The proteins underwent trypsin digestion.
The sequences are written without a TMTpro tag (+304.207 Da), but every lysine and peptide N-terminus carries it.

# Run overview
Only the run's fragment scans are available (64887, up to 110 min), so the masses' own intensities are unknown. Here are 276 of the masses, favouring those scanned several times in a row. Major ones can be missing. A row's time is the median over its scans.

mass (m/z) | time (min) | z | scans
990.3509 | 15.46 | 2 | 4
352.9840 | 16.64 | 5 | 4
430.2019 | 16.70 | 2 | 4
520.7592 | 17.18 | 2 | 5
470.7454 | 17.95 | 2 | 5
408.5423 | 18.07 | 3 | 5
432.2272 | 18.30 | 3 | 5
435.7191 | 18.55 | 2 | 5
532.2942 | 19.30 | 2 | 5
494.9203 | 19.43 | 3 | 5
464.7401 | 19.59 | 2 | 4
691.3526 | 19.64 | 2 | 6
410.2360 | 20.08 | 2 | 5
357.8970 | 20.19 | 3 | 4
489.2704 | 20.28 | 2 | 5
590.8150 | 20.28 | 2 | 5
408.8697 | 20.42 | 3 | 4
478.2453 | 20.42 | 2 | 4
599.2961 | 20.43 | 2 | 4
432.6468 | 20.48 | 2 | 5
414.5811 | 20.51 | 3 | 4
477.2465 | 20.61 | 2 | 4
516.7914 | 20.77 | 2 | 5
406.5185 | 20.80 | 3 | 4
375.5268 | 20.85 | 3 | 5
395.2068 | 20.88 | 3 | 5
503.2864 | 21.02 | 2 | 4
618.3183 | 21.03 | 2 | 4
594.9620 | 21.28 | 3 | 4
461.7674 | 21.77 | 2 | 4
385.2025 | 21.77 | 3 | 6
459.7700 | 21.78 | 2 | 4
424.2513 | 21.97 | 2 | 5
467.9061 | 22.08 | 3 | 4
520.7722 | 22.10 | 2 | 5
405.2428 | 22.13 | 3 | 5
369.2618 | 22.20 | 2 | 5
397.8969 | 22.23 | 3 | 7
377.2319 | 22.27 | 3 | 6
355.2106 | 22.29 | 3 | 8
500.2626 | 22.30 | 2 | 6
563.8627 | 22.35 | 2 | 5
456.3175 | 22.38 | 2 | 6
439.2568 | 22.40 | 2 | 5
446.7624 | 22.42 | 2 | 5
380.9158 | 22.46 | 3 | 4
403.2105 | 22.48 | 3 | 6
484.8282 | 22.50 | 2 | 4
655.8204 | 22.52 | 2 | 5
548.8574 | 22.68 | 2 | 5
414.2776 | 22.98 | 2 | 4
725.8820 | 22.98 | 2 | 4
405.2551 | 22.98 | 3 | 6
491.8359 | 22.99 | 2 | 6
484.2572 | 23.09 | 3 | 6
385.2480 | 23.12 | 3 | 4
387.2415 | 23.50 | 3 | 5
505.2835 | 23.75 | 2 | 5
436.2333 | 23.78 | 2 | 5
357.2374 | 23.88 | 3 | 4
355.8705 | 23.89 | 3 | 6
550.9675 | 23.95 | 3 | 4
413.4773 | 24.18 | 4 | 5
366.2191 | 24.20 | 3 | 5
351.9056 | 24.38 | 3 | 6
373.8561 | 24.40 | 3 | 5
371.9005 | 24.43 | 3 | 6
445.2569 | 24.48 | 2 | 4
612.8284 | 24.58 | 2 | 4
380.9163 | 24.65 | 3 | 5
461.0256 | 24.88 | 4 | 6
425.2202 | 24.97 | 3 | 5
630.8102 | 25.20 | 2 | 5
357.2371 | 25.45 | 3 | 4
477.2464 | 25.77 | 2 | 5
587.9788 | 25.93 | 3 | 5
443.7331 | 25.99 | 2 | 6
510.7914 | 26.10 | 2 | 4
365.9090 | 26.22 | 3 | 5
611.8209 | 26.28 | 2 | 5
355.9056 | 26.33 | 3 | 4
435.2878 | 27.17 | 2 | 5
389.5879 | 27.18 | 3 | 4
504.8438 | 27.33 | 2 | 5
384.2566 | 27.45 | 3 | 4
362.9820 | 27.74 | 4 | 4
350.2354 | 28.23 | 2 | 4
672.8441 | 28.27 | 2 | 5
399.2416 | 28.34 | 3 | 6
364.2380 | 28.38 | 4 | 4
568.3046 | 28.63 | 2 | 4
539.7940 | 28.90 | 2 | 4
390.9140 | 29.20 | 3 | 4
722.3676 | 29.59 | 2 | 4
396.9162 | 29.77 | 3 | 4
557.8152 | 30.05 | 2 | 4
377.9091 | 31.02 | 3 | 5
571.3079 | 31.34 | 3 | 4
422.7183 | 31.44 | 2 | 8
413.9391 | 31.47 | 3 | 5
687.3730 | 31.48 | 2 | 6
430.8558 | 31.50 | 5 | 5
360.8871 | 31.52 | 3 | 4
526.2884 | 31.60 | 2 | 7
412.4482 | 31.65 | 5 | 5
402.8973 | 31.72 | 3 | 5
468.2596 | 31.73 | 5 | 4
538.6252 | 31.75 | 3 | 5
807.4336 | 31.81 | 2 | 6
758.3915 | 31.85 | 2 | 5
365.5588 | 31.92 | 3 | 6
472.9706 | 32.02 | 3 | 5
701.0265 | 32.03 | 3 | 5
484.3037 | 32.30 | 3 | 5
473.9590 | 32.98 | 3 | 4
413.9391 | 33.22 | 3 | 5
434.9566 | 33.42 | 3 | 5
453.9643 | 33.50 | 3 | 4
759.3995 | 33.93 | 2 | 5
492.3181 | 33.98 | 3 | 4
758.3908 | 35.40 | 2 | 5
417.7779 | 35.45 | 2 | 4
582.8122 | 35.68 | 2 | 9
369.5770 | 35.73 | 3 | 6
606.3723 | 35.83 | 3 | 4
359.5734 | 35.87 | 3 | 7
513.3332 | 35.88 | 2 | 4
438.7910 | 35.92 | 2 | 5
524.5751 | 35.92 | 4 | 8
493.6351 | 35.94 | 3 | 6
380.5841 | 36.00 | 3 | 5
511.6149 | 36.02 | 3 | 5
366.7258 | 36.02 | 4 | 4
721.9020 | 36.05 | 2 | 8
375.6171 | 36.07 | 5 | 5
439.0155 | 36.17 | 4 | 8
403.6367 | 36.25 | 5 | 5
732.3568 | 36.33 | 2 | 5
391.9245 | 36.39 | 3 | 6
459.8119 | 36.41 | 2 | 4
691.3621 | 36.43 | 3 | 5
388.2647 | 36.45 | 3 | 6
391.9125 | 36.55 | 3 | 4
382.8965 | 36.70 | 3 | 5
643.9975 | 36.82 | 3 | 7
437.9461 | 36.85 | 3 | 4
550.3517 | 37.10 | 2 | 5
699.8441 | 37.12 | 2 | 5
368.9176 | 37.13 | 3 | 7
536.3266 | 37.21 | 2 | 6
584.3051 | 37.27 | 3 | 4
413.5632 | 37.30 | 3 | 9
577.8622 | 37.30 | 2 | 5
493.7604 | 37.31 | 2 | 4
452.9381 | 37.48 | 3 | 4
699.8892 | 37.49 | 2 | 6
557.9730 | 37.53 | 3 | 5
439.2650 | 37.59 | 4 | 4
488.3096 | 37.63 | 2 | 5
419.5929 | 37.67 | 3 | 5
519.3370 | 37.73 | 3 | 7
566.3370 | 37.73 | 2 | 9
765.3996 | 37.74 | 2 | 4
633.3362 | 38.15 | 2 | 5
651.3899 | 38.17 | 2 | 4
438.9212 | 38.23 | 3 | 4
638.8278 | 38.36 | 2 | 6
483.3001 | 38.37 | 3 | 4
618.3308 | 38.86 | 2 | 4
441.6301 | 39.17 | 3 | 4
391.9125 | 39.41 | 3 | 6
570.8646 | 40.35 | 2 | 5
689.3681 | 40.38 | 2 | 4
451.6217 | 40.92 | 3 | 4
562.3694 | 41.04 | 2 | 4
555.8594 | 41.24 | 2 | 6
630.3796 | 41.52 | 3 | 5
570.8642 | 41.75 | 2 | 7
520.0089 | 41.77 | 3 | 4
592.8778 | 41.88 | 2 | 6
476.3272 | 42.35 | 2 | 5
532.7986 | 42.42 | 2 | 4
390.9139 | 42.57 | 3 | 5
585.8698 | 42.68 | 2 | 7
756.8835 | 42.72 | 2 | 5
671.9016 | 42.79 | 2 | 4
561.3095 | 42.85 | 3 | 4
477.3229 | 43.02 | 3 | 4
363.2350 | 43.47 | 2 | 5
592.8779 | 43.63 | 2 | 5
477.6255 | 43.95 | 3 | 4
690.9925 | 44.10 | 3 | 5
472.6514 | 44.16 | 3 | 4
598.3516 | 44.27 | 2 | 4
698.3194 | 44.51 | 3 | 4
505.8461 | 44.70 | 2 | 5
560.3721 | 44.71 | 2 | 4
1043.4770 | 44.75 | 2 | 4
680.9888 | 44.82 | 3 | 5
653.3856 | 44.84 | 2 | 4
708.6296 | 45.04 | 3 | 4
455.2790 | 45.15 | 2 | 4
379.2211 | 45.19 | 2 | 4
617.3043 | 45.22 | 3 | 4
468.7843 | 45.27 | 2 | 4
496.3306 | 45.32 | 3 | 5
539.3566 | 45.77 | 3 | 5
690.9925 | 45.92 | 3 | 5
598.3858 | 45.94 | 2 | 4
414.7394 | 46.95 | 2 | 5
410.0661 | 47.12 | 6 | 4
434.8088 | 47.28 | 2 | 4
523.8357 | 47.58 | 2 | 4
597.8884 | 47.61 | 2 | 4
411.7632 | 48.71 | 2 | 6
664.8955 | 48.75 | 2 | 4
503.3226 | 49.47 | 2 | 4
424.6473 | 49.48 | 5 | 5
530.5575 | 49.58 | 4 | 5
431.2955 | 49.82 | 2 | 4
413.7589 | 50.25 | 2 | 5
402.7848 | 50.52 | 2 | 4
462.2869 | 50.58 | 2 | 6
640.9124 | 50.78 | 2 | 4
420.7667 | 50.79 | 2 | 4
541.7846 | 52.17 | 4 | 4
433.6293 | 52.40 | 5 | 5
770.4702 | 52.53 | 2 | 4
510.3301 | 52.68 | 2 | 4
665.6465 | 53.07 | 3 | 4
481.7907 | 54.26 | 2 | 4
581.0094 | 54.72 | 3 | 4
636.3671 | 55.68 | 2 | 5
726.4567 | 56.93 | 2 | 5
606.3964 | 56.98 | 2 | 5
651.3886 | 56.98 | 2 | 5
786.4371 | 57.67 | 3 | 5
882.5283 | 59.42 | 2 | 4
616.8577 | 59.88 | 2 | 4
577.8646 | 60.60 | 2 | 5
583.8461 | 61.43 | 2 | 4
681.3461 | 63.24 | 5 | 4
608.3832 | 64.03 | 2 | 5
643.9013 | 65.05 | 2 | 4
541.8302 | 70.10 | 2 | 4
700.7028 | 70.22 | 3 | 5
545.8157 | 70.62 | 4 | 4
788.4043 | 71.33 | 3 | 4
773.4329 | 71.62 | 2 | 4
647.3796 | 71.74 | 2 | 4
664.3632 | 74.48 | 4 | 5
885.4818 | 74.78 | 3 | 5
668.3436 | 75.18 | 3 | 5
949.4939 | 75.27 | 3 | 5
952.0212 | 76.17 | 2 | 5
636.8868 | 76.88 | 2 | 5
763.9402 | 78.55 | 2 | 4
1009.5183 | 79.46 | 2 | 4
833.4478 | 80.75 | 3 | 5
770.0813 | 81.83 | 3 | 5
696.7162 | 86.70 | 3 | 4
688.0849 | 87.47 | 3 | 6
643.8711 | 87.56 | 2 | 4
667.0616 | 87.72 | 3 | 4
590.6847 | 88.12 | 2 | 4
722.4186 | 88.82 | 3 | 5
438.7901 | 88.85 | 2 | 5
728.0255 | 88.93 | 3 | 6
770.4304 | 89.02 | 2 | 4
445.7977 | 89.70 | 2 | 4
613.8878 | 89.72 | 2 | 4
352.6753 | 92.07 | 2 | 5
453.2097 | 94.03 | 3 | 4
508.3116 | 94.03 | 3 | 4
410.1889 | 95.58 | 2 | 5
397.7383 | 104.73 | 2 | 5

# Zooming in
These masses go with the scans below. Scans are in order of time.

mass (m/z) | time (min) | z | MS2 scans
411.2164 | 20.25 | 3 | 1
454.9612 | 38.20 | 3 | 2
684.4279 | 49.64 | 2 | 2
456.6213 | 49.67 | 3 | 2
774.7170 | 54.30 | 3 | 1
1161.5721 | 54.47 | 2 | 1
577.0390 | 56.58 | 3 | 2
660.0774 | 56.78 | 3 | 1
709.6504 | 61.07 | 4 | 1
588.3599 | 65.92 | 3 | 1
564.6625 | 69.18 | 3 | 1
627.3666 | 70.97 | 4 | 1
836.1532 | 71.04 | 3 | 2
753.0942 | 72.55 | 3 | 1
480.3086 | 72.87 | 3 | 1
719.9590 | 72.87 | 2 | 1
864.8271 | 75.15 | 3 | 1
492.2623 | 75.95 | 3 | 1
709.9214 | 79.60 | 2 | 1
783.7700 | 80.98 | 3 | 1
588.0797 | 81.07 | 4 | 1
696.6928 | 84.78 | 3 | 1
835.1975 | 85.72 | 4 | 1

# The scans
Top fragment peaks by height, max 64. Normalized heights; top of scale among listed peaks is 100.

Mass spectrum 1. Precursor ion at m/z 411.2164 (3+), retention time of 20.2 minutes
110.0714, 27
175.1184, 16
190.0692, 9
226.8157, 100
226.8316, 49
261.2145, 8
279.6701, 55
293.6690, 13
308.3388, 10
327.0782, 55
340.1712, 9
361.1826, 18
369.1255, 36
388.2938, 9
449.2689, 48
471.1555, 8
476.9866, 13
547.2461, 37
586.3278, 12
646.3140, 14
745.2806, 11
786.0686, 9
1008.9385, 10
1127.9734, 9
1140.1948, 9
Possible identities:
1. GSHVADADR (0.90)
Fragment ions: imm H at 110.0714, y1 at 175.1184, b3++ at 293.6690, y3 at 361.1826, b2 at 449.2689, y5 at 547.2461, b3 at 586.3278, y6 at 646.3140

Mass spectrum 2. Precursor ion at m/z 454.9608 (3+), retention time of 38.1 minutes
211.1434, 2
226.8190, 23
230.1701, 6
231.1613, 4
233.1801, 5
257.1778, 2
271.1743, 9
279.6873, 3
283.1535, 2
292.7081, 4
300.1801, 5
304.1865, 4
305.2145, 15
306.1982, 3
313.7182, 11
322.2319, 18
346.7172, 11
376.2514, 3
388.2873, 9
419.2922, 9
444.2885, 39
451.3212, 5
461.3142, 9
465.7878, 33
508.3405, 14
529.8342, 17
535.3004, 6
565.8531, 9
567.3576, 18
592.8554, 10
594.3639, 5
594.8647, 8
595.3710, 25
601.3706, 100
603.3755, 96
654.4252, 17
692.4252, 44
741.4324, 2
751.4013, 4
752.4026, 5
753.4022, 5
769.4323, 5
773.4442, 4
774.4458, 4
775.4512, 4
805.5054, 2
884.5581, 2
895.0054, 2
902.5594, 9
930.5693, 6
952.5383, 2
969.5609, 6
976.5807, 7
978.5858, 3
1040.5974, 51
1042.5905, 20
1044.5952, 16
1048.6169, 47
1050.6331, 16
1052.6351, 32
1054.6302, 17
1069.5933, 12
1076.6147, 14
Possible identities:
1. RPIPSGK (0.99)
Fragment ions: b1++ at 231.1613, b2-NH3++ at 271.1743, b2++ at 279.6873, whole tag at 305.2145, y4++ at 346.7172, y1 at 451.3212, b1 at 461.3142, y2 at 508.3405, y3 at 595.3710, b3-NH3 at 654.4252, y4 at 692.4252, y5 at 805.5054, y6-H2O at 884.5581, y6 at 902.5594

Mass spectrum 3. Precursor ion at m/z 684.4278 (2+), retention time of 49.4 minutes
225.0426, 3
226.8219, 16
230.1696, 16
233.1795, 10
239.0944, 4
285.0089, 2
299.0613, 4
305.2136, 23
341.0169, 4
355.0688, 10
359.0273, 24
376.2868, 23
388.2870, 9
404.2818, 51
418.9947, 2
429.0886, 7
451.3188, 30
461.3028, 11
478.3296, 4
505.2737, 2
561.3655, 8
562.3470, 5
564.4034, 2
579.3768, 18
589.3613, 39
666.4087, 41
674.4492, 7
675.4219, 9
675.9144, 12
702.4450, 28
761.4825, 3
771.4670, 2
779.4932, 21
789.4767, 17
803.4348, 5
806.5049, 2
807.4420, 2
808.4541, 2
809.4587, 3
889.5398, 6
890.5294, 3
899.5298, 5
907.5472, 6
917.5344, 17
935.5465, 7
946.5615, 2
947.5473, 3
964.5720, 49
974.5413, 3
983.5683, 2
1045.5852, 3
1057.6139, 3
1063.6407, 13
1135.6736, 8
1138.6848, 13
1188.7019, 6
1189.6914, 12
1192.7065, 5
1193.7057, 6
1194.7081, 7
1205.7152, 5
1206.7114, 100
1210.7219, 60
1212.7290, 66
Possible identities:
1. VGQLSQK (0.99)
Fragment ions: whole tag at 305.2136, a1 at 376.2868, b1 at 404.2818, y1 at 451.3188, b2 at 461.3028, a3 at 561.3655, y2-NH3 at 562.3470, y2 at 579.3768, b3 at 589.3613, y3 at 666.4087, a4 at 674.4492, precursor-H2O++ at 675.4219, precursor-NH3++ at 675.9144, b4 at 702.4450, y4-H2O at 761.4825, b5-H2O at 771.4670, y4 at 779.4932, b5 at 789.4767, y5-H2O at 889.5398, y5-NH3 at 890.5294, b6-H2O at 899.5298, y5 at 907.5472, b6 at 917.5344, y6-H2O at 946.5615, y6-NH3 at 947.5473, y6 at 964.5720

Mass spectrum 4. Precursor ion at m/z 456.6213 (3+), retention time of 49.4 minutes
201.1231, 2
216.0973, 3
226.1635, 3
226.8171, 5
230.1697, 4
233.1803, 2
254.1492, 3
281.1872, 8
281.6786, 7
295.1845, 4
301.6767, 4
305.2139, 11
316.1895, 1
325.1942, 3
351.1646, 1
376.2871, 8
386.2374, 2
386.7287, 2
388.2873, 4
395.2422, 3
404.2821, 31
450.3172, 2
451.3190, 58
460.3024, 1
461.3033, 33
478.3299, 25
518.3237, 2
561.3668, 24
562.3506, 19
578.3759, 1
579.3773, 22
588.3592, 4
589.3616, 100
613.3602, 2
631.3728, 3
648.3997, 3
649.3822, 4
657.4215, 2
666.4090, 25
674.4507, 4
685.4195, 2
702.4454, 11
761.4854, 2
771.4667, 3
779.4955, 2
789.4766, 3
The same neutral mass as scan 3, in a different charge state and at about the same time. The peaks in common include that scan's b2, b3, b4, b5, y1, y2, y3 and y4.
Possible identities:
1. VGQLSQK (0.99)
Fragment ions: int LS at 201.1231, int SQ at 216.0973, y1++ at 226.1635, y2-NH3++ at 281.6786, whole tag at 305.2139, y3-NH3++ at 325.1942, a1 at 376.2871, b1 at 404.2821, y1 at 451.3190, b2 at 461.3033, a3 at 561.3668, y2-NH3 at 562.3506, y2 at 579.3773, b3 at 589.3616, y3-H2O at 648.3997, y3-NH3 at 649.3822, y3 at 666.4090, a4 at 674.4507, b4-NH3 at 685.4195, b4 at 702.4454, y4-H2O at 761.4854, b5-H2O at 771.4667, y4 at 779.4955, b5 at 789.4766

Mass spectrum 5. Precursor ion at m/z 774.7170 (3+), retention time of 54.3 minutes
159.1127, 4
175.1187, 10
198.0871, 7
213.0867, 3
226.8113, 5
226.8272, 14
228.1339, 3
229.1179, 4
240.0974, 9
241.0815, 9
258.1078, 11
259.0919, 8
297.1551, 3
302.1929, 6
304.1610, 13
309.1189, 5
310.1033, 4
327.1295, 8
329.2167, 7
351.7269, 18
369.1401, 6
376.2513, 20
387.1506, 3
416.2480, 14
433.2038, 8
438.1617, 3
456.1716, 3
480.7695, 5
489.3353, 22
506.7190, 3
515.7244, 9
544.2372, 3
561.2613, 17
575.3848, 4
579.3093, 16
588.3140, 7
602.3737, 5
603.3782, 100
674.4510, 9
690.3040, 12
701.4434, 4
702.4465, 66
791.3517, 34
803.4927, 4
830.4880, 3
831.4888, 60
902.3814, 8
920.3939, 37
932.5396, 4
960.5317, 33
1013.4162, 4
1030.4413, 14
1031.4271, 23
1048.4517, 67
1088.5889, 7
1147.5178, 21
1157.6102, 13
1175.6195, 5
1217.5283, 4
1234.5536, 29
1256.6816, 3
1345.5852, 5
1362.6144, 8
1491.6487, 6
Possible identities:
1. ALNVEEQSVQETEQEER (0.99)
Fragment ions: y1 at 175.1187, int LN at 228.1339, int VE at 229.1179, int EQ-H2O at 240.0974, int EE-H2O at 241.0815, int EQ at 258.1078, int EE at 259.0919, y2 at 304.1610, int EEQ-H2O at 369.1401, b1 at 376.2513, int EEQ at 387.1506, y3 at 433.2038, b2 at 489.3353, y8-H2O++ at 515.7244, y4-NH3 at 544.2372, y4 at 561.2613, a3 at 575.3848, b3 at 603.3782, a4 at 674.4510, y5 at 690.3040, b4 at 702.4465, y6 at 791.3517, a5 at 803.4927, b5 at 831.4888, y7-H2O at 902.3814, y7 at 920.3939, a6 at 932.5396, b6 at 960.5317, y8-H2O at 1030.4413, y8-NH3 at 1031.4271, y8 at 1048.4517, b7 at 1088.5889, y9 at 1147.5178, b8-H2O at 1157.6102, b8 at 1175.6195, y10-NH3 at 1217.5283, y10 at 1234.5536, b9-H2O at 1256.6816, y11-NH3 at 1345.5852, y11 at 1362.6144, y12 at 1491.6487

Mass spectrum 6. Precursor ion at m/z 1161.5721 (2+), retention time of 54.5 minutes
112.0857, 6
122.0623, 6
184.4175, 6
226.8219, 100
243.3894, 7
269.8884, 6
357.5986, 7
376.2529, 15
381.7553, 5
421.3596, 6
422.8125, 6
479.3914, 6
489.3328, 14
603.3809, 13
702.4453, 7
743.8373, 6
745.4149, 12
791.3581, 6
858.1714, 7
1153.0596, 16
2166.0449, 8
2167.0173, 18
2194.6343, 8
The same neutral mass as scan 5, at another charge and at about the same time. The peaks in common include that scan's b1, b2, b3, b4 and y6.
Possible identities:
1. ALNVEEQSVQETEQEER (0.90)
Fragment ions: imm R-NH3 at 112.0857, b1 at 376.2529, b2 at 489.3328, b3 at 603.3809, b4 at 702.4453, y6 at 791.3581, precursor-NH3++ at 1153.0596

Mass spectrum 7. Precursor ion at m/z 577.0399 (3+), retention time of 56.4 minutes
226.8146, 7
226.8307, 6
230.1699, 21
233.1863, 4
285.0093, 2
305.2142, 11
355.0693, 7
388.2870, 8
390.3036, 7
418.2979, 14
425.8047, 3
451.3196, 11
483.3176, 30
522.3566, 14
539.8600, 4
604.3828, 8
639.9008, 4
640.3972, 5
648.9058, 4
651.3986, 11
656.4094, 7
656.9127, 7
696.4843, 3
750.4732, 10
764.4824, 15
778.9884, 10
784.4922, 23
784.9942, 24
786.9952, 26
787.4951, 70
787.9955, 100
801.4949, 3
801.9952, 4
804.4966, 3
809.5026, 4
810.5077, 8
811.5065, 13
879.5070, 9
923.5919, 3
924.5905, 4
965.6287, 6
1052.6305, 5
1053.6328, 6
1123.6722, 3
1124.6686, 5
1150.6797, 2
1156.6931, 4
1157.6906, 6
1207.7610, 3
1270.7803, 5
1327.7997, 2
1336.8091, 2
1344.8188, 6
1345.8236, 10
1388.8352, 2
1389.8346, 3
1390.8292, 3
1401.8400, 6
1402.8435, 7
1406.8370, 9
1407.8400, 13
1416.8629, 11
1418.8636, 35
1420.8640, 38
Possible identities:
1. IKDIEAK (0.65)
2. LKDLEAK (0.35)
Fragment ions (top candidate): whole tag at 305.2142, a1 at 390.3036, b1 at 418.2979, b2++ at 425.8047, y1 at 451.3196, b3++ at 483.3176, y2 at 522.3566, b4++ at 539.8600, b5++ at 604.3828, b6++ at 639.9008, b6++ isotope at 640.3972, y3 at 651.3986, y6++ at 656.4094, y6++ isotope at 656.9127, y4 at 764.4824, y5 at 879.5070, b3 at 965.6287, b5 at 1207.7610

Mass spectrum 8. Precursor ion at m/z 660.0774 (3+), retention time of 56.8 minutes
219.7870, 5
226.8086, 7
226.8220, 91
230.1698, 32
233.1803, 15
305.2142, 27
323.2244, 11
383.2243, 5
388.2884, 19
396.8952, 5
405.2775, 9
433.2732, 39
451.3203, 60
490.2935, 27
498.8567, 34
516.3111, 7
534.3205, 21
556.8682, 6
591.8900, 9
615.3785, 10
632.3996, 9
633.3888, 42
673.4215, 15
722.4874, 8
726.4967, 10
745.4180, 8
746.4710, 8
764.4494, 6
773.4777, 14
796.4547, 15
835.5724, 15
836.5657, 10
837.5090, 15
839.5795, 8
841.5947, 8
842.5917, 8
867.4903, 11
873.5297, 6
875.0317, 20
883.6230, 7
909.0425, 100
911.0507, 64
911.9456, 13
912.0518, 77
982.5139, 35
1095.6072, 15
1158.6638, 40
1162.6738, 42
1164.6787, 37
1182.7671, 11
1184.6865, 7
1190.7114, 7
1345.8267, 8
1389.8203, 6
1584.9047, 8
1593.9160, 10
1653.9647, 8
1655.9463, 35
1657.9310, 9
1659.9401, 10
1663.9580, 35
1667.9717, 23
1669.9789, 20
Possible identities:
1. QTVYADIKK (0.99)
Fragment ions: whole tag at 305.2142, a1 at 405.2775, b1 at 433.2732, y1 at 451.3203, y3++ at 498.8567, b2-H2O at 516.3111, b2 at 534.3205, y5++ at 591.8900, b3-H2O at 615.3785, b3 at 633.3888, y6++ at 673.4215, b8++ at 764.4494, y8++ at 773.4777, b4 at 796.4547, b5 at 867.4903, y2 at 883.6230, b6 at 982.5139, b7 at 1095.6072, y5 at 1182.7671, y6 at 1345.8267

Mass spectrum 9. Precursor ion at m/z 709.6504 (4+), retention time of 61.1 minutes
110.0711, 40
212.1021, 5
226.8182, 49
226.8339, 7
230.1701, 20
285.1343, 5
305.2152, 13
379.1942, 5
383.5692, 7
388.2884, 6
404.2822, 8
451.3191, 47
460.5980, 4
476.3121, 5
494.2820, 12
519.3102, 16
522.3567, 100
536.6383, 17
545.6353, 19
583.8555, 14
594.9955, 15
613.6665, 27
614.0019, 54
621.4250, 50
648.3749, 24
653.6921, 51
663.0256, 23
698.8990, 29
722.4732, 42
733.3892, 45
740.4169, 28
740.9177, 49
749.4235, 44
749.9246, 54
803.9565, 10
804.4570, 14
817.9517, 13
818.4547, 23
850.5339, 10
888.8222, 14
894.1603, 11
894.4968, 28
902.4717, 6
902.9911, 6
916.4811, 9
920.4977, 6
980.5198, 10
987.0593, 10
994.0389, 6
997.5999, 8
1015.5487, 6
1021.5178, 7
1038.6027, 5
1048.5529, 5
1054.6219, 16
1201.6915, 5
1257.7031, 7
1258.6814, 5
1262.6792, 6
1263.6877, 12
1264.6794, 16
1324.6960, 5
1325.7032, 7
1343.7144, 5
Possible identities:
1. VDKSQETTHFGFQTVAK (0.99)
Fragment ions: imm H at 110.0711, int HF at 285.1343, whole tag at 305.2152, b1 at 404.2822, y1 at 451.3191, b3++ at 476.3121, b2 at 519.3102, y2 at 522.3567, b9+++ at 545.6353, b5++ at 583.8555, b11+++ at 613.6665, b11+++ isotope at 614.0019, y3 at 621.4250, b6++ at 648.3749, b7++ at 698.8990, y4 at 722.4732, b8-H2O++ at 740.4169, b8-H2O++ isotope at 740.9177, b8++ at 749.4235, b8++ isotope at 749.9246, b9++ at 817.9517, b9++ isotope at 818.4547, y5 at 850.5339, y6 at 997.5999, b13-H2O++ at 1048.5529, y7 at 1054.6219, y8 at 1201.6915

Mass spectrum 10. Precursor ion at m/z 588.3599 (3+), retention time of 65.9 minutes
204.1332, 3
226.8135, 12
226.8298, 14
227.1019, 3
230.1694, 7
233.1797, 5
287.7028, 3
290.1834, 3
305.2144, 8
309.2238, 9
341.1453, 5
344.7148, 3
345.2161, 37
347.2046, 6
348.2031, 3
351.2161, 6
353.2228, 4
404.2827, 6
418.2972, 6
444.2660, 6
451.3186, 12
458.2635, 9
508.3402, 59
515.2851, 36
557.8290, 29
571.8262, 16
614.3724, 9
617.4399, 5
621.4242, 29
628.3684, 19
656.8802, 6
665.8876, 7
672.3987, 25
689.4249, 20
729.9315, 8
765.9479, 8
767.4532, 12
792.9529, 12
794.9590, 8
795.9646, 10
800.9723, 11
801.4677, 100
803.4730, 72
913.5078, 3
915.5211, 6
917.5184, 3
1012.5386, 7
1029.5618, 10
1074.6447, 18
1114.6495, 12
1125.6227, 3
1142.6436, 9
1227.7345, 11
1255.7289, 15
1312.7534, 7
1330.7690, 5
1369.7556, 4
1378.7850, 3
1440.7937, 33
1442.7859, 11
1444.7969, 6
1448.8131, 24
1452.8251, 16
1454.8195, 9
Possible identities:
1. LRDPENLLGK (0.99)
Fragment ions: b2++ at 287.7028, whole tag at 305.2144, int PEN at 341.1453, b3++ at 345.2161, b1 at 418.2972, y1 at 451.3186, b5++ at 458.2635, y2 at 508.3402, b6++ at 515.2851, b7++ at 571.8262, y3 at 621.4242, b8++ at 628.3684, b9++ at 656.8802, b3-NH3 at 672.3987, b3 at 689.4249, b5 at 915.5211, b6-NH3 at 1012.5386, b6 at 1029.5618, y7 at 1074.6447, a7 at 1114.6495, b7-NH3 at 1125.6227, b7 at 1142.6436, a8 at 1227.7345, b8 at 1255.7289, b9 at 1312.7534

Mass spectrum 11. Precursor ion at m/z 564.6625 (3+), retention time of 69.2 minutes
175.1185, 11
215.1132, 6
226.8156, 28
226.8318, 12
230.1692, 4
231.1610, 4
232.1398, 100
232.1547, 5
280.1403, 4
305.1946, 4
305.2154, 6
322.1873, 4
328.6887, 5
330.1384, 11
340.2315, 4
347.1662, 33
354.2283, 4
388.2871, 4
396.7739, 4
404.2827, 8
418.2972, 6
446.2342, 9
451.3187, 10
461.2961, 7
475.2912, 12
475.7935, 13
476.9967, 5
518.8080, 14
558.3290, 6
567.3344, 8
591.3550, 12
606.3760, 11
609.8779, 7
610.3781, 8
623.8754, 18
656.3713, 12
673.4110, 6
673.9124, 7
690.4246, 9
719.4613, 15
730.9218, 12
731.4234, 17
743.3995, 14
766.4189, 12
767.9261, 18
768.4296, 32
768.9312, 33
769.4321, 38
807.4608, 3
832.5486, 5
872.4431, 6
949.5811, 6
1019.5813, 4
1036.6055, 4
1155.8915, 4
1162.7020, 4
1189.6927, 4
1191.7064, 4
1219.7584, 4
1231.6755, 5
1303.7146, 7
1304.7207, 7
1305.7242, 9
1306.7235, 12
Possible identities:
1. RFVLESPLVN(+0.98)GR (0.99)
Fragment ions: y1 at 175.1185, y2-NH3 at 215.1132, b1++ at 231.1610, y2 at 232.1398, whole tag at 305.2154, y6++ at 328.6887, y3-NH3 at 330.1384, y3 at 347.1662, b3++ at 354.2283, y4 at 446.2342, b5++ at 475.2912, b5++ isotope at 475.7935, b6++ at 518.8080, b7-H2O++ at 558.3290, b7++ at 567.3344, b2-NH3 at 591.3550, b8++ at 623.8754, y6 at 656.3713, b9++ at 673.4110, b9++ isotope at 673.9124, b3-NH3 at 690.4246, b10++ at 730.9218, b10++ isotope at 731.4234, y7 at 743.3995, y8 at 872.4431, b5 at 949.5811, b6-NH3 at 1019.5813, b6 at 1036.6055

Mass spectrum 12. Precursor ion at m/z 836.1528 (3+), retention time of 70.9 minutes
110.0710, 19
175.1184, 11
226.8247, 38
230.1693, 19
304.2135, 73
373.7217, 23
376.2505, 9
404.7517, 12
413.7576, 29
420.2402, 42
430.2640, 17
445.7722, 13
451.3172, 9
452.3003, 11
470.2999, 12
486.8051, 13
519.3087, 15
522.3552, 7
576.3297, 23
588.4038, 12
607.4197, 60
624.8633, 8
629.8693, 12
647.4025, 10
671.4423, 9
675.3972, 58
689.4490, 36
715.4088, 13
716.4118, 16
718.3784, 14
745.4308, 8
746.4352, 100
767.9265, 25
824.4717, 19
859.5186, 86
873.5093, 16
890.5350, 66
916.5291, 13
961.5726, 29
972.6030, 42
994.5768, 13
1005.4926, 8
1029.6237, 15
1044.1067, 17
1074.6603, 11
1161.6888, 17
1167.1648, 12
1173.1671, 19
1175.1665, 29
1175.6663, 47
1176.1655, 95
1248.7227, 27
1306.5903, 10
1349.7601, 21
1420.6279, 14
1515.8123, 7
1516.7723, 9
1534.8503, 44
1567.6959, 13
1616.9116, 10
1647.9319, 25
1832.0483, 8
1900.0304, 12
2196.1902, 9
Possible identities:
1. DVGVAIIGQTSSLAPADKR (0.99)
Fragment ions: y1 at 175.1184, y2++ at 304.2135, b1 at 420.2402, y5++ at 445.7722, b2 at 519.3087, b3 at 576.3297, y2 at 607.4197, y9++ at 624.8633, a4 at 647.4025, b4 at 675.3972, b5 at 746.4352, y12++ at 767.9265, y13++ at 824.4717, b6 at 859.5186, y5-NH3 at 873.5093, y5 at 890.5350, y15++ at 916.5291, y6 at 961.5726, b7 at 972.6030, y17++ at 994.5768, b8 at 1029.6237, y18++ at 1044.1067, y7 at 1074.6603, y8 at 1161.6888, y9 at 1248.7227, y10 at 1349.7601, y12 at 1534.8503, b14 at 1616.9116, y13 at 1647.9319, y15 at 1832.0483, b17 at 1900.0304

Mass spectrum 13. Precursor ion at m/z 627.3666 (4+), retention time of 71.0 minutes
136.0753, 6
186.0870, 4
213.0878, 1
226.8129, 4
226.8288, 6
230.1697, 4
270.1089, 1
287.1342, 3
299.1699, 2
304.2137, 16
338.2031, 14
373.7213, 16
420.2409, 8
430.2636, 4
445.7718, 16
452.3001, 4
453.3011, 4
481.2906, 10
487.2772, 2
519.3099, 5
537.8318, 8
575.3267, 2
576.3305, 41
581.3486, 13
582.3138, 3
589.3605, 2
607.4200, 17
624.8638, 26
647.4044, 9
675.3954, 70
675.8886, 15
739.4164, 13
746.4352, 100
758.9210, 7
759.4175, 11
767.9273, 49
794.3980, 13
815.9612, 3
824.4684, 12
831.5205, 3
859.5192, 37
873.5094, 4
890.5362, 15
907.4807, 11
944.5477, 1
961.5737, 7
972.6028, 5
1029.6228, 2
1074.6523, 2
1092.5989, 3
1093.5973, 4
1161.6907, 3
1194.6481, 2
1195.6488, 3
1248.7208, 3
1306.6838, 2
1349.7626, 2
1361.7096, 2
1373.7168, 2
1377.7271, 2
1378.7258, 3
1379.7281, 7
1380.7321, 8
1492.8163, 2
Same neutral mass as scan 12, at another charge and at about the same time. Recurring here: that scan's y6, y7, y8, y9, y9++, y10, y12++ and y13++.
Possible identities:
1. DVGVAIIGQTSSLAPADKR (0.99)
Fragment ions: int GQ at 186.0870, int GQT at 287.1342, int IGQ at 299.1699, y2++ at 304.2137, b1 at 420.2409, y5++ at 445.7718, y6++ at 481.2906, b2 at 519.3099, y7++ at 537.8318, b3 at 576.3305, y8++ at 581.3486, y2 at 607.4200, y9++ at 624.8638, a4 at 647.4044, b4 at 675.3954, y11++ at 739.4164, b5 at 746.4352, y12-H2O++ at 758.9210, y12-NH3++ at 759.4175, y12++ at 767.9273, y13-NH3++ at 815.9612, y13++ at 824.4684, a6 at 831.5205, b6 at 859.5192, y5-NH3 at 873.5094, y5 at 890.5362, y6-NH3 at 944.5477, y6 at 961.5737, b7 at 972.6028, b8 at 1029.6228, y7 at 1074.6523, y8 at 1161.6907, y9 at 1248.7208, y10 at 1349.7626

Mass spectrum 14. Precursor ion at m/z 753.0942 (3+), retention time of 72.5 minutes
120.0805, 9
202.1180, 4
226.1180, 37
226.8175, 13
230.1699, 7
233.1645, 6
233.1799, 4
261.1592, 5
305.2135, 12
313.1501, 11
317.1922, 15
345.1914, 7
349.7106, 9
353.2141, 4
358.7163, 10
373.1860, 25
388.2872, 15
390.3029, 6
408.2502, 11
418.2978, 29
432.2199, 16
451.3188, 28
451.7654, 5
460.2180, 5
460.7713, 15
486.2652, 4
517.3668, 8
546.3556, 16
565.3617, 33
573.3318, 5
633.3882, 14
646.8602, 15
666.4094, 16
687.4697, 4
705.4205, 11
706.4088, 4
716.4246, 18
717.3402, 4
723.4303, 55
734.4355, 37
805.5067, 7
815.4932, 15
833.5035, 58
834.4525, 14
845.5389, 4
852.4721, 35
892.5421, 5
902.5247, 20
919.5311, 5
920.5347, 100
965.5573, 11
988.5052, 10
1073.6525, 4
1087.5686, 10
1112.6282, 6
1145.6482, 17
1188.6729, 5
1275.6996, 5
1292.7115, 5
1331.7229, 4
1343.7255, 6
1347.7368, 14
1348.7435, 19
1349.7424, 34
Possible identities:
1. LQSTVSPQFLEGTNK (0.99)
Fragment ions: imm F at 120.0805, int PQ at 226.1180, int FL-CO at 233.1645, int FL at 261.1592, whole tag at 305.2135, int SPQ at 313.1501, y4-H2O++ at 353.2141, int PQF at 373.1860, a1 at 390.3029, b1 at 418.2978, y1 at 451.3188, int SPQF at 460.2180, b2 at 546.3556, y2 at 565.3617, b3 at 633.3882, y3 at 666.4094, y4-H2O at 705.4205, y4-NH3 at 706.4088, b4-H2O at 716.4246, y4 at 723.4303, b4 at 734.4355, a5 at 805.5067, b5-H2O at 815.4932, b5 at 833.5035, y5 at 852.4721, a6 at 892.5421, b6-H2O at 902.5247, b6 at 920.5347, y6 at 965.5573, y7 at 1112.6282, b8 at 1145.6482, b9 at 1292.7115
Probably mixed in: LVGLTGIDDAAR, charge 2, m/z 752.94; its peaks: y3 at 317.1922, y4 at 432.2199, b2 at 517.3668, b4 at 687.4697, b6 at 845.5389, y10 at 988.5052, b8 at 1073.6525, y11 at 1087.5686, b9 at 1188.6729

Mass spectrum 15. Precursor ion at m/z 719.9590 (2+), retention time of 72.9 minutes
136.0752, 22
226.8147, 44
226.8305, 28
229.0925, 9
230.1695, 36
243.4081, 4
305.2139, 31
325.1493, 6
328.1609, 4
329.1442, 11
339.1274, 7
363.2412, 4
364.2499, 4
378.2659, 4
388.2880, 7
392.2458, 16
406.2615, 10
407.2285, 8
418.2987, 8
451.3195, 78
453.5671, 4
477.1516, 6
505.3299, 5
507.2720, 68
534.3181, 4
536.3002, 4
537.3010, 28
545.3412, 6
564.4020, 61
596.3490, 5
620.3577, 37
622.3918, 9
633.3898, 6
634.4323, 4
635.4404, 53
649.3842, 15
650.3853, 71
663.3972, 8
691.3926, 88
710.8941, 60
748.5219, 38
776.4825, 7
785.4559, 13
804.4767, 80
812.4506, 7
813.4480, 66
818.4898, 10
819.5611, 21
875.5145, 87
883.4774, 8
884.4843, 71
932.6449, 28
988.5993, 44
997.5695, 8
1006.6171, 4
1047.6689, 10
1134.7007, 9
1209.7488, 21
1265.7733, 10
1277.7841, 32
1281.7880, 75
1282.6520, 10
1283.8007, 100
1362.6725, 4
Possible identities:
1. SDLALALK (0.99)
Fragment ions: whole tag at 305.2139, a1 at 364.2499, b1 at 392.2458, y1 at 451.3195, b2 at 507.2720, y2 at 564.4020, b3 at 620.3577, y3 at 635.4404, a4 at 663.3972, b4 at 691.3926, y4 at 748.5219, a5 at 776.4825, b5 at 804.4767, y5 at 819.5611, b6 at 875.5145, y6 at 932.6449, b7 at 988.5993, y7 at 1047.6689

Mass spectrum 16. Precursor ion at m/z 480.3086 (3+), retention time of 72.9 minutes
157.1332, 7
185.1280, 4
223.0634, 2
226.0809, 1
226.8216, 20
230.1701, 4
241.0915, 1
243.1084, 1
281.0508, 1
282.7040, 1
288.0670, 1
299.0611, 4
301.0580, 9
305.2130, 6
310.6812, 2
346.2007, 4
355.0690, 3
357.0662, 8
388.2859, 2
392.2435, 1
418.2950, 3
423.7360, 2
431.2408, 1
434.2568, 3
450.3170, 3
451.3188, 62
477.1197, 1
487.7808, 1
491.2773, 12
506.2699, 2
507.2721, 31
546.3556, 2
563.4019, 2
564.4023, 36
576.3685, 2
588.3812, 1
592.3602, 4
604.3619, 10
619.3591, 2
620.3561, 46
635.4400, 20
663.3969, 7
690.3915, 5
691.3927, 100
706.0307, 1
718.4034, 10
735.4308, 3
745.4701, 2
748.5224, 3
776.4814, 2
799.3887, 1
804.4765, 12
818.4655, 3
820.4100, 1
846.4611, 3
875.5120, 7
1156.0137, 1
Same neutral mass as scan 15, in a different charge state and at about the same time. Recurring here: scan 15's b3, b4, b5, b6, y1, y2, y3 and y4.
Possible identities:
1. SDLALALK (0.98)
Fragment ions: int LA-CO at 157.1332, int LA at 185.1280, y2++ at 282.7040, whole tag at 305.2130, b1 at 392.2435, y1 at 451.3188, b2 at 507.2721, y2 at 564.4023, a3 at 592.3602, b3 at 620.3561, y3 at 635.4400, a4 at 663.3969, b4 at 691.3927, y4 at 748.5224, a5 at 776.4814, b5 at 804.4765, b6 at 875.5120

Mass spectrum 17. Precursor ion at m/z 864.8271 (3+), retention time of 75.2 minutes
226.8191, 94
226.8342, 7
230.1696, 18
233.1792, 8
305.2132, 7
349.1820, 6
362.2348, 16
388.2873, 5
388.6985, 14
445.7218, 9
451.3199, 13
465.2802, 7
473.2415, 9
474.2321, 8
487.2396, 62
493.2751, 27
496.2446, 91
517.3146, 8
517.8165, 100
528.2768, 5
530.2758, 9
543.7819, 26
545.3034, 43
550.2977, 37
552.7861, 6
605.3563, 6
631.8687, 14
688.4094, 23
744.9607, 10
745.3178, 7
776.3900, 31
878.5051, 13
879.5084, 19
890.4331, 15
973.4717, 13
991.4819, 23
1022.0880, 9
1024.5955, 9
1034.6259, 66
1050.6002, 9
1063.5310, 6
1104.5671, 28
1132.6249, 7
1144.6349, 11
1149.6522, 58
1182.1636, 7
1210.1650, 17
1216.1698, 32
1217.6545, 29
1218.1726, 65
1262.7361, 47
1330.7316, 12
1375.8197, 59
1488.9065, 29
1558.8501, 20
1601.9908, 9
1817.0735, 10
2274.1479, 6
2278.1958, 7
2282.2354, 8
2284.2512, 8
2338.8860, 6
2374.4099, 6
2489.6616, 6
Possible identities:
1. GMGPENTLILIDGKPVSSR (0.99)
Fragment ions: whole tag at 305.2132, y3 at 349.1820, b1 at 362.2348, a2 at 465.2802, b2 at 493.2751, y7++ at 517.8165, y5-NH3 at 528.2768, y5 at 545.3034, b3 at 550.2977, int DGK at 605.3563, y9++ at 631.8687, y10++ at 688.4094, y11++ at 744.9607, b5 at 776.3900, b6 at 890.4331, b7-H2O at 973.4717, b7 at 991.4819, y16++ at 1022.0880, b14++ at 1024.5955, y7 at 1034.6259, y17++ at 1050.6002, b8 at 1104.5671, y8-NH3 at 1132.6249, y8 at 1149.6522, b9 at 1217.6545, y9 at 1262.7361, b10 at 1330.7316, y10 at 1375.8197, y11 at 1488.9065, b12 at 1558.8501, y12 at 1601.9908, y14 at 1817.0735

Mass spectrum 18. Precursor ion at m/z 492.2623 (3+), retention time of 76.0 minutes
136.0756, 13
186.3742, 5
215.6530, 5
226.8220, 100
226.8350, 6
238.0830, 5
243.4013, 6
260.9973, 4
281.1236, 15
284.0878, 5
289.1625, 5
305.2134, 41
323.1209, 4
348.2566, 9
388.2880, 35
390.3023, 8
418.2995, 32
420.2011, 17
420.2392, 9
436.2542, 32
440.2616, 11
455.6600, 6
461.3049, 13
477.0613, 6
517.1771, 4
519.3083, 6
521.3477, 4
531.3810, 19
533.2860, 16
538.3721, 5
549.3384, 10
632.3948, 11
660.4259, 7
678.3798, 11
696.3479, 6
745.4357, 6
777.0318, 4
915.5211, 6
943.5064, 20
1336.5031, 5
Possible identities:
1. MIETYLMNR (0.99)
Fragment ions: imm Y at 136.0756, y2 at 289.1625, whole tag at 305.2134, y3 at 420.2011, b1 at 436.2542, a2 at 521.3477, y4 at 533.2860, b2 at 549.3384, b3 at 678.3798, y5 at 696.3479

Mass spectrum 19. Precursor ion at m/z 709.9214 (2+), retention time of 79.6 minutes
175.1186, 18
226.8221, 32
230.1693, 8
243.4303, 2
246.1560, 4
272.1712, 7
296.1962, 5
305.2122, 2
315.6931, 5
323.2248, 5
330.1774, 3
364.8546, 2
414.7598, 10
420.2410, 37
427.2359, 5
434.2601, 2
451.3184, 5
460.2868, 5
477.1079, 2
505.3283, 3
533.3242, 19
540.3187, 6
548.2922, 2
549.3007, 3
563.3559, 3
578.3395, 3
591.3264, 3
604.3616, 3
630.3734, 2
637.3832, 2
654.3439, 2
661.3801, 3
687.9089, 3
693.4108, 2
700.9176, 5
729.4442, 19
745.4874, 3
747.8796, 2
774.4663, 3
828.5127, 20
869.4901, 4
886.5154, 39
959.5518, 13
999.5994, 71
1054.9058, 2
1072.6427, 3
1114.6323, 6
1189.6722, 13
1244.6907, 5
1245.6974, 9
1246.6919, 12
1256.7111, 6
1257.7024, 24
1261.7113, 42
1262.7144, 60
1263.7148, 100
Possible identities:
1. DIPVVMLTAR (0.99)
Fragment ions: y1 at 175.1186, y2 at 246.1560, int PVV at 296.1962, whole tag at 305.2122, y3-NH3 at 330.1774, b1 at 420.2410, int PVVM at 427.2359, y4 at 460.2868, a2 at 505.3283, b2 at 533.3242, int PVVML at 540.3187, y5 at 591.3264, b3 at 630.3734, precursor-H2O++ at 700.9176, b4 at 729.4442, b5 at 828.5127, y8-NH3 at 869.4901, y8 at 886.5154, b6 at 959.5518, y9 at 999.5994, b7 at 1072.6427

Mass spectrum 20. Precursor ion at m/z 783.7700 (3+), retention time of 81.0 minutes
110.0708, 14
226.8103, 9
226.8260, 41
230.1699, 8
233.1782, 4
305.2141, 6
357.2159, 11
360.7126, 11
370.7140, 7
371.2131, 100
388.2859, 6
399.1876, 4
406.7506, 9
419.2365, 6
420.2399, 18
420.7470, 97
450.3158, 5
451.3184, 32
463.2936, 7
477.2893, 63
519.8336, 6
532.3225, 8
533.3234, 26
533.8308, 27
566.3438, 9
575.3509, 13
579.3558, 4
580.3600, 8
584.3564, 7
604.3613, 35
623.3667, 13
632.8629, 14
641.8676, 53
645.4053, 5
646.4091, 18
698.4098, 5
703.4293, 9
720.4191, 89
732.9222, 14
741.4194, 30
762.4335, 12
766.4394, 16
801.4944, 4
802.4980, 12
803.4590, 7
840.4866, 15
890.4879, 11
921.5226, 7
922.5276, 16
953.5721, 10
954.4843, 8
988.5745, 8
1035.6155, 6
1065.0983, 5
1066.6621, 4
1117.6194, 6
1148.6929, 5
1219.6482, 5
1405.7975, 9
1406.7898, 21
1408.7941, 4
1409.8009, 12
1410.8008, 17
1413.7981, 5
Possible identities:
1. LDAHVLITDLSM(+15.99)PGDK (0.98)
Fragment ions: imm H at 110.0708, whole tag at 305.2141, y4++ at 360.7126, b4++ at 371.2131, b5++ at 420.7470, y1 at 451.3184, b6++ at 477.2893, b2 at 533.3234, b7++ at 533.8308, y2 at 566.3438, b8-H2O++ at 575.3509, b8++ at 584.3564, b3 at 604.3613, y3 at 623.3667, b9-H2O++ at 632.8629, b9++ at 641.8676, b10++ at 698.4098, y4 at 720.4191, b11-H2O++ at 732.9222, b4 at 741.4194, precursor-CH4SO+++ at 762.4335, y5-CH4SO at 803.4590, b5 at 840.4866, y6-CH4SO at 890.4879, b6 at 953.5721, y6 at 954.4843, b7 at 1066.6621, y9-CH4SO at 1219.6482
Probably mixed in: DLIGVWEK, charge 2, m/z 784.47; its peaks: y2 at 580.3600, b3 at 646.4091, b4 at 703.4293, y3 at 766.4394, b5 at 802.4980, y5 at 922.5276, b6 at 988.5745, y6 at 1035.6155, b7 at 1117.6194, y7 at 1148.6929

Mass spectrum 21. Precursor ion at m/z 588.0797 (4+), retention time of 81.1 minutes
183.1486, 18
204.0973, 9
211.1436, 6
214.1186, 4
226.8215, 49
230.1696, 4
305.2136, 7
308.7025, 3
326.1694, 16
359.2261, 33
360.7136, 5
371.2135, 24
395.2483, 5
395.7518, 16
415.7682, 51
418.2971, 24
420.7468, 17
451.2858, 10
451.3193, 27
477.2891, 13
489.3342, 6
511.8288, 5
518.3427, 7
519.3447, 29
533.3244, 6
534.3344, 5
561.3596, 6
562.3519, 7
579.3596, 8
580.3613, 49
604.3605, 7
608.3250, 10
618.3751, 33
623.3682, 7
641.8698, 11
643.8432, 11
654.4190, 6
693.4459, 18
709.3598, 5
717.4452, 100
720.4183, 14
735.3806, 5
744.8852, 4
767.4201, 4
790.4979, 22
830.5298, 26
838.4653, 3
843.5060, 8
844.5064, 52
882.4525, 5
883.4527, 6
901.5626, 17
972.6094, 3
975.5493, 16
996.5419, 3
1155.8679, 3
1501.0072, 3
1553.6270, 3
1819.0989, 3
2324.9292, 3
Same neutral mass as scan 20, at another charge and at about the same time. Shared peaks include that scan's b4++, b5++, b6++, b9++, y1, y3, y4 and y4++.
Possible identities:
1. LDAHVLITDLSM(+15.99)PGDK (0.99)
Fragment ions: whole tag at 305.2136, y4++ at 360.7136, b4++ at 371.2135, b1 at 418.2971, b5++ at 420.7468, y1 at 451.3193, b6++ at 477.2891, b2 at 533.3244, b3 at 604.3605, y3 at 623.3682, b9++ at 641.8698, y4 at 720.4183
Probably mixed in: ITPLDMPIEK, charge 3, m/z 589.02; its peaks: b2 at 519.3447, y2 at 580.3613, y3 at 693.4459, y4 at 790.4979, b5 at 844.5064, b6 at 975.5493

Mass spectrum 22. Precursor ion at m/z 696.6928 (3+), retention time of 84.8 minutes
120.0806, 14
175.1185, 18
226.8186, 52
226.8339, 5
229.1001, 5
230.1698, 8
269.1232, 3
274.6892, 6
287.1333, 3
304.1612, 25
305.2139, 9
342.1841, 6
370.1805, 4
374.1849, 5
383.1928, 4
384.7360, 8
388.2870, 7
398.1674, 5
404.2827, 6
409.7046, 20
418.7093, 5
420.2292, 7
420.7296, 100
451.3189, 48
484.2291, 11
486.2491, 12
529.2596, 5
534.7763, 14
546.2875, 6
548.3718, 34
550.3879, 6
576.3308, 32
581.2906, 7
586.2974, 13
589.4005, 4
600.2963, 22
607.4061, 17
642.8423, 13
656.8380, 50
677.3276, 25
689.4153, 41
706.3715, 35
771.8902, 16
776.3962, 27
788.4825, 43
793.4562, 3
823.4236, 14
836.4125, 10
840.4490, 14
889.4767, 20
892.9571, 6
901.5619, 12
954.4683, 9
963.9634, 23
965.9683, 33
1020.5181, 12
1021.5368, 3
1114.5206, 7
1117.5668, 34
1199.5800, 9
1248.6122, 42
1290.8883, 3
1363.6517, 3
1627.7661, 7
Possible identities:
1. RYTDMPMLVMLEER (0.99)
Fragment ions: y1 at 175.1185, int MP at 229.1001, y2-NH3 at 287.1333, y2 at 304.1612, whole tag at 305.2139, int PML at 342.1841, b4++ at 420.7296, b5++ at 486.2491, y4-NH3 at 529.2596, b6++ at 534.7763, y4 at 546.2875, b7++ at 600.2963, b8++ at 656.8380, y5 at 677.3276, b9++ at 706.3715, b10++ at 771.8902, y6 at 776.3962, b4-NH3 at 823.4236, b4 at 840.4490, y7 at 889.4767, b12++ at 892.9571, b5-NH3 at 954.4683, y8 at 1020.5181, y9 at 1117.5668, b7 at 1199.5800, y10 at 1248.6122

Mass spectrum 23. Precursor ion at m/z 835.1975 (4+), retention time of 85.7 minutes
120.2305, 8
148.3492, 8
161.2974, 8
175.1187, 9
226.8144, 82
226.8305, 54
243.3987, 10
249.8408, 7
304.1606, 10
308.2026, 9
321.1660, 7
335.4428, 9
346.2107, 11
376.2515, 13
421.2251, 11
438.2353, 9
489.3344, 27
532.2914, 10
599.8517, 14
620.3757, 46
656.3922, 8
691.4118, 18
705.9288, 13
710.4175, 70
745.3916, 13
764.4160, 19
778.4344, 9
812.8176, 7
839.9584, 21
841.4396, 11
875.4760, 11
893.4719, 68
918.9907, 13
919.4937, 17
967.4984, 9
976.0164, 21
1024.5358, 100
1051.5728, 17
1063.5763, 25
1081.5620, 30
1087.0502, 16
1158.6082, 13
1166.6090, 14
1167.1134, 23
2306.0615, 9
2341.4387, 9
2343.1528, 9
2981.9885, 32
Possible identities:
1. AIMASDLGLNPNSAGSDIRVPLPPLTEER (0.99)
Fragment ions: y1 at 175.1187, y2 at 304.1606, b1 at 376.2515, y7++ at 421.2251, b2 at 489.3344, b3 at 620.3757, b4 at 691.4118, y12++ at 710.4175, y15++ at 839.9584, y7 at 841.4396, y16++ at 875.4760, b6 at 893.4719, y17++ at 918.9907, y17++ isotope at 919.4937, y18-NH3++ at 967.4984, y18++ at 976.0164, y19++ at 1024.5358, y9 at 1051.5728, b8 at 1063.5763, y20++ at 1081.5620, y22++ at 1166.6090, y22++ isotope at 1167.1134

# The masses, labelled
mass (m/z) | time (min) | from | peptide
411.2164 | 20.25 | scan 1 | GSHVADADR
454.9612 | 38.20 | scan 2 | RPIPSGK
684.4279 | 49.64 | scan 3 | VGQLSQK
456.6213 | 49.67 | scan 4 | VGQLSQK
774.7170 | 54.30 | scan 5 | ALNVEEQSVQETEQEER
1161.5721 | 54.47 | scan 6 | ALNVEEQSVQETEQEER
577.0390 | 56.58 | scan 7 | IKDIEAK (I or L uncertain)
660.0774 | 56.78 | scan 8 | QTVYADIKK
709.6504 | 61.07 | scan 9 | VDKSQETTHFGFQTVAK
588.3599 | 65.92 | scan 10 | LRDPENLLGK
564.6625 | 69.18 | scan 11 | RFVLESPLVN(+0.98)GR
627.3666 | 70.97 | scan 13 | DVGVAIIGQTSSLAPADKR
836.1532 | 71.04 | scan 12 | DVGVAIIGQTSSLAPADKR
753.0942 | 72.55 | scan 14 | LQSTVSPQFLEGTNK
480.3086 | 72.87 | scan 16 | SDLALALK
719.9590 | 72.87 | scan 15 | SDLALALK
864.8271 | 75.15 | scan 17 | GMGPENTLILIDGKPVSSR
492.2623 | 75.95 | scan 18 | MIETYLMNR
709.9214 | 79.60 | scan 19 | DIPVVMLTAR
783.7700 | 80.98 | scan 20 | LDAHVLITDLSM(+15.99)PGDK
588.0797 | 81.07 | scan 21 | LDAHVLITDLSM(+15.99)PGDK
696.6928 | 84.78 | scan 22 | RYTDMPMLVMLEER
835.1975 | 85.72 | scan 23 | AIMASDLGLNPNSAGSDIRVPLPPLTEER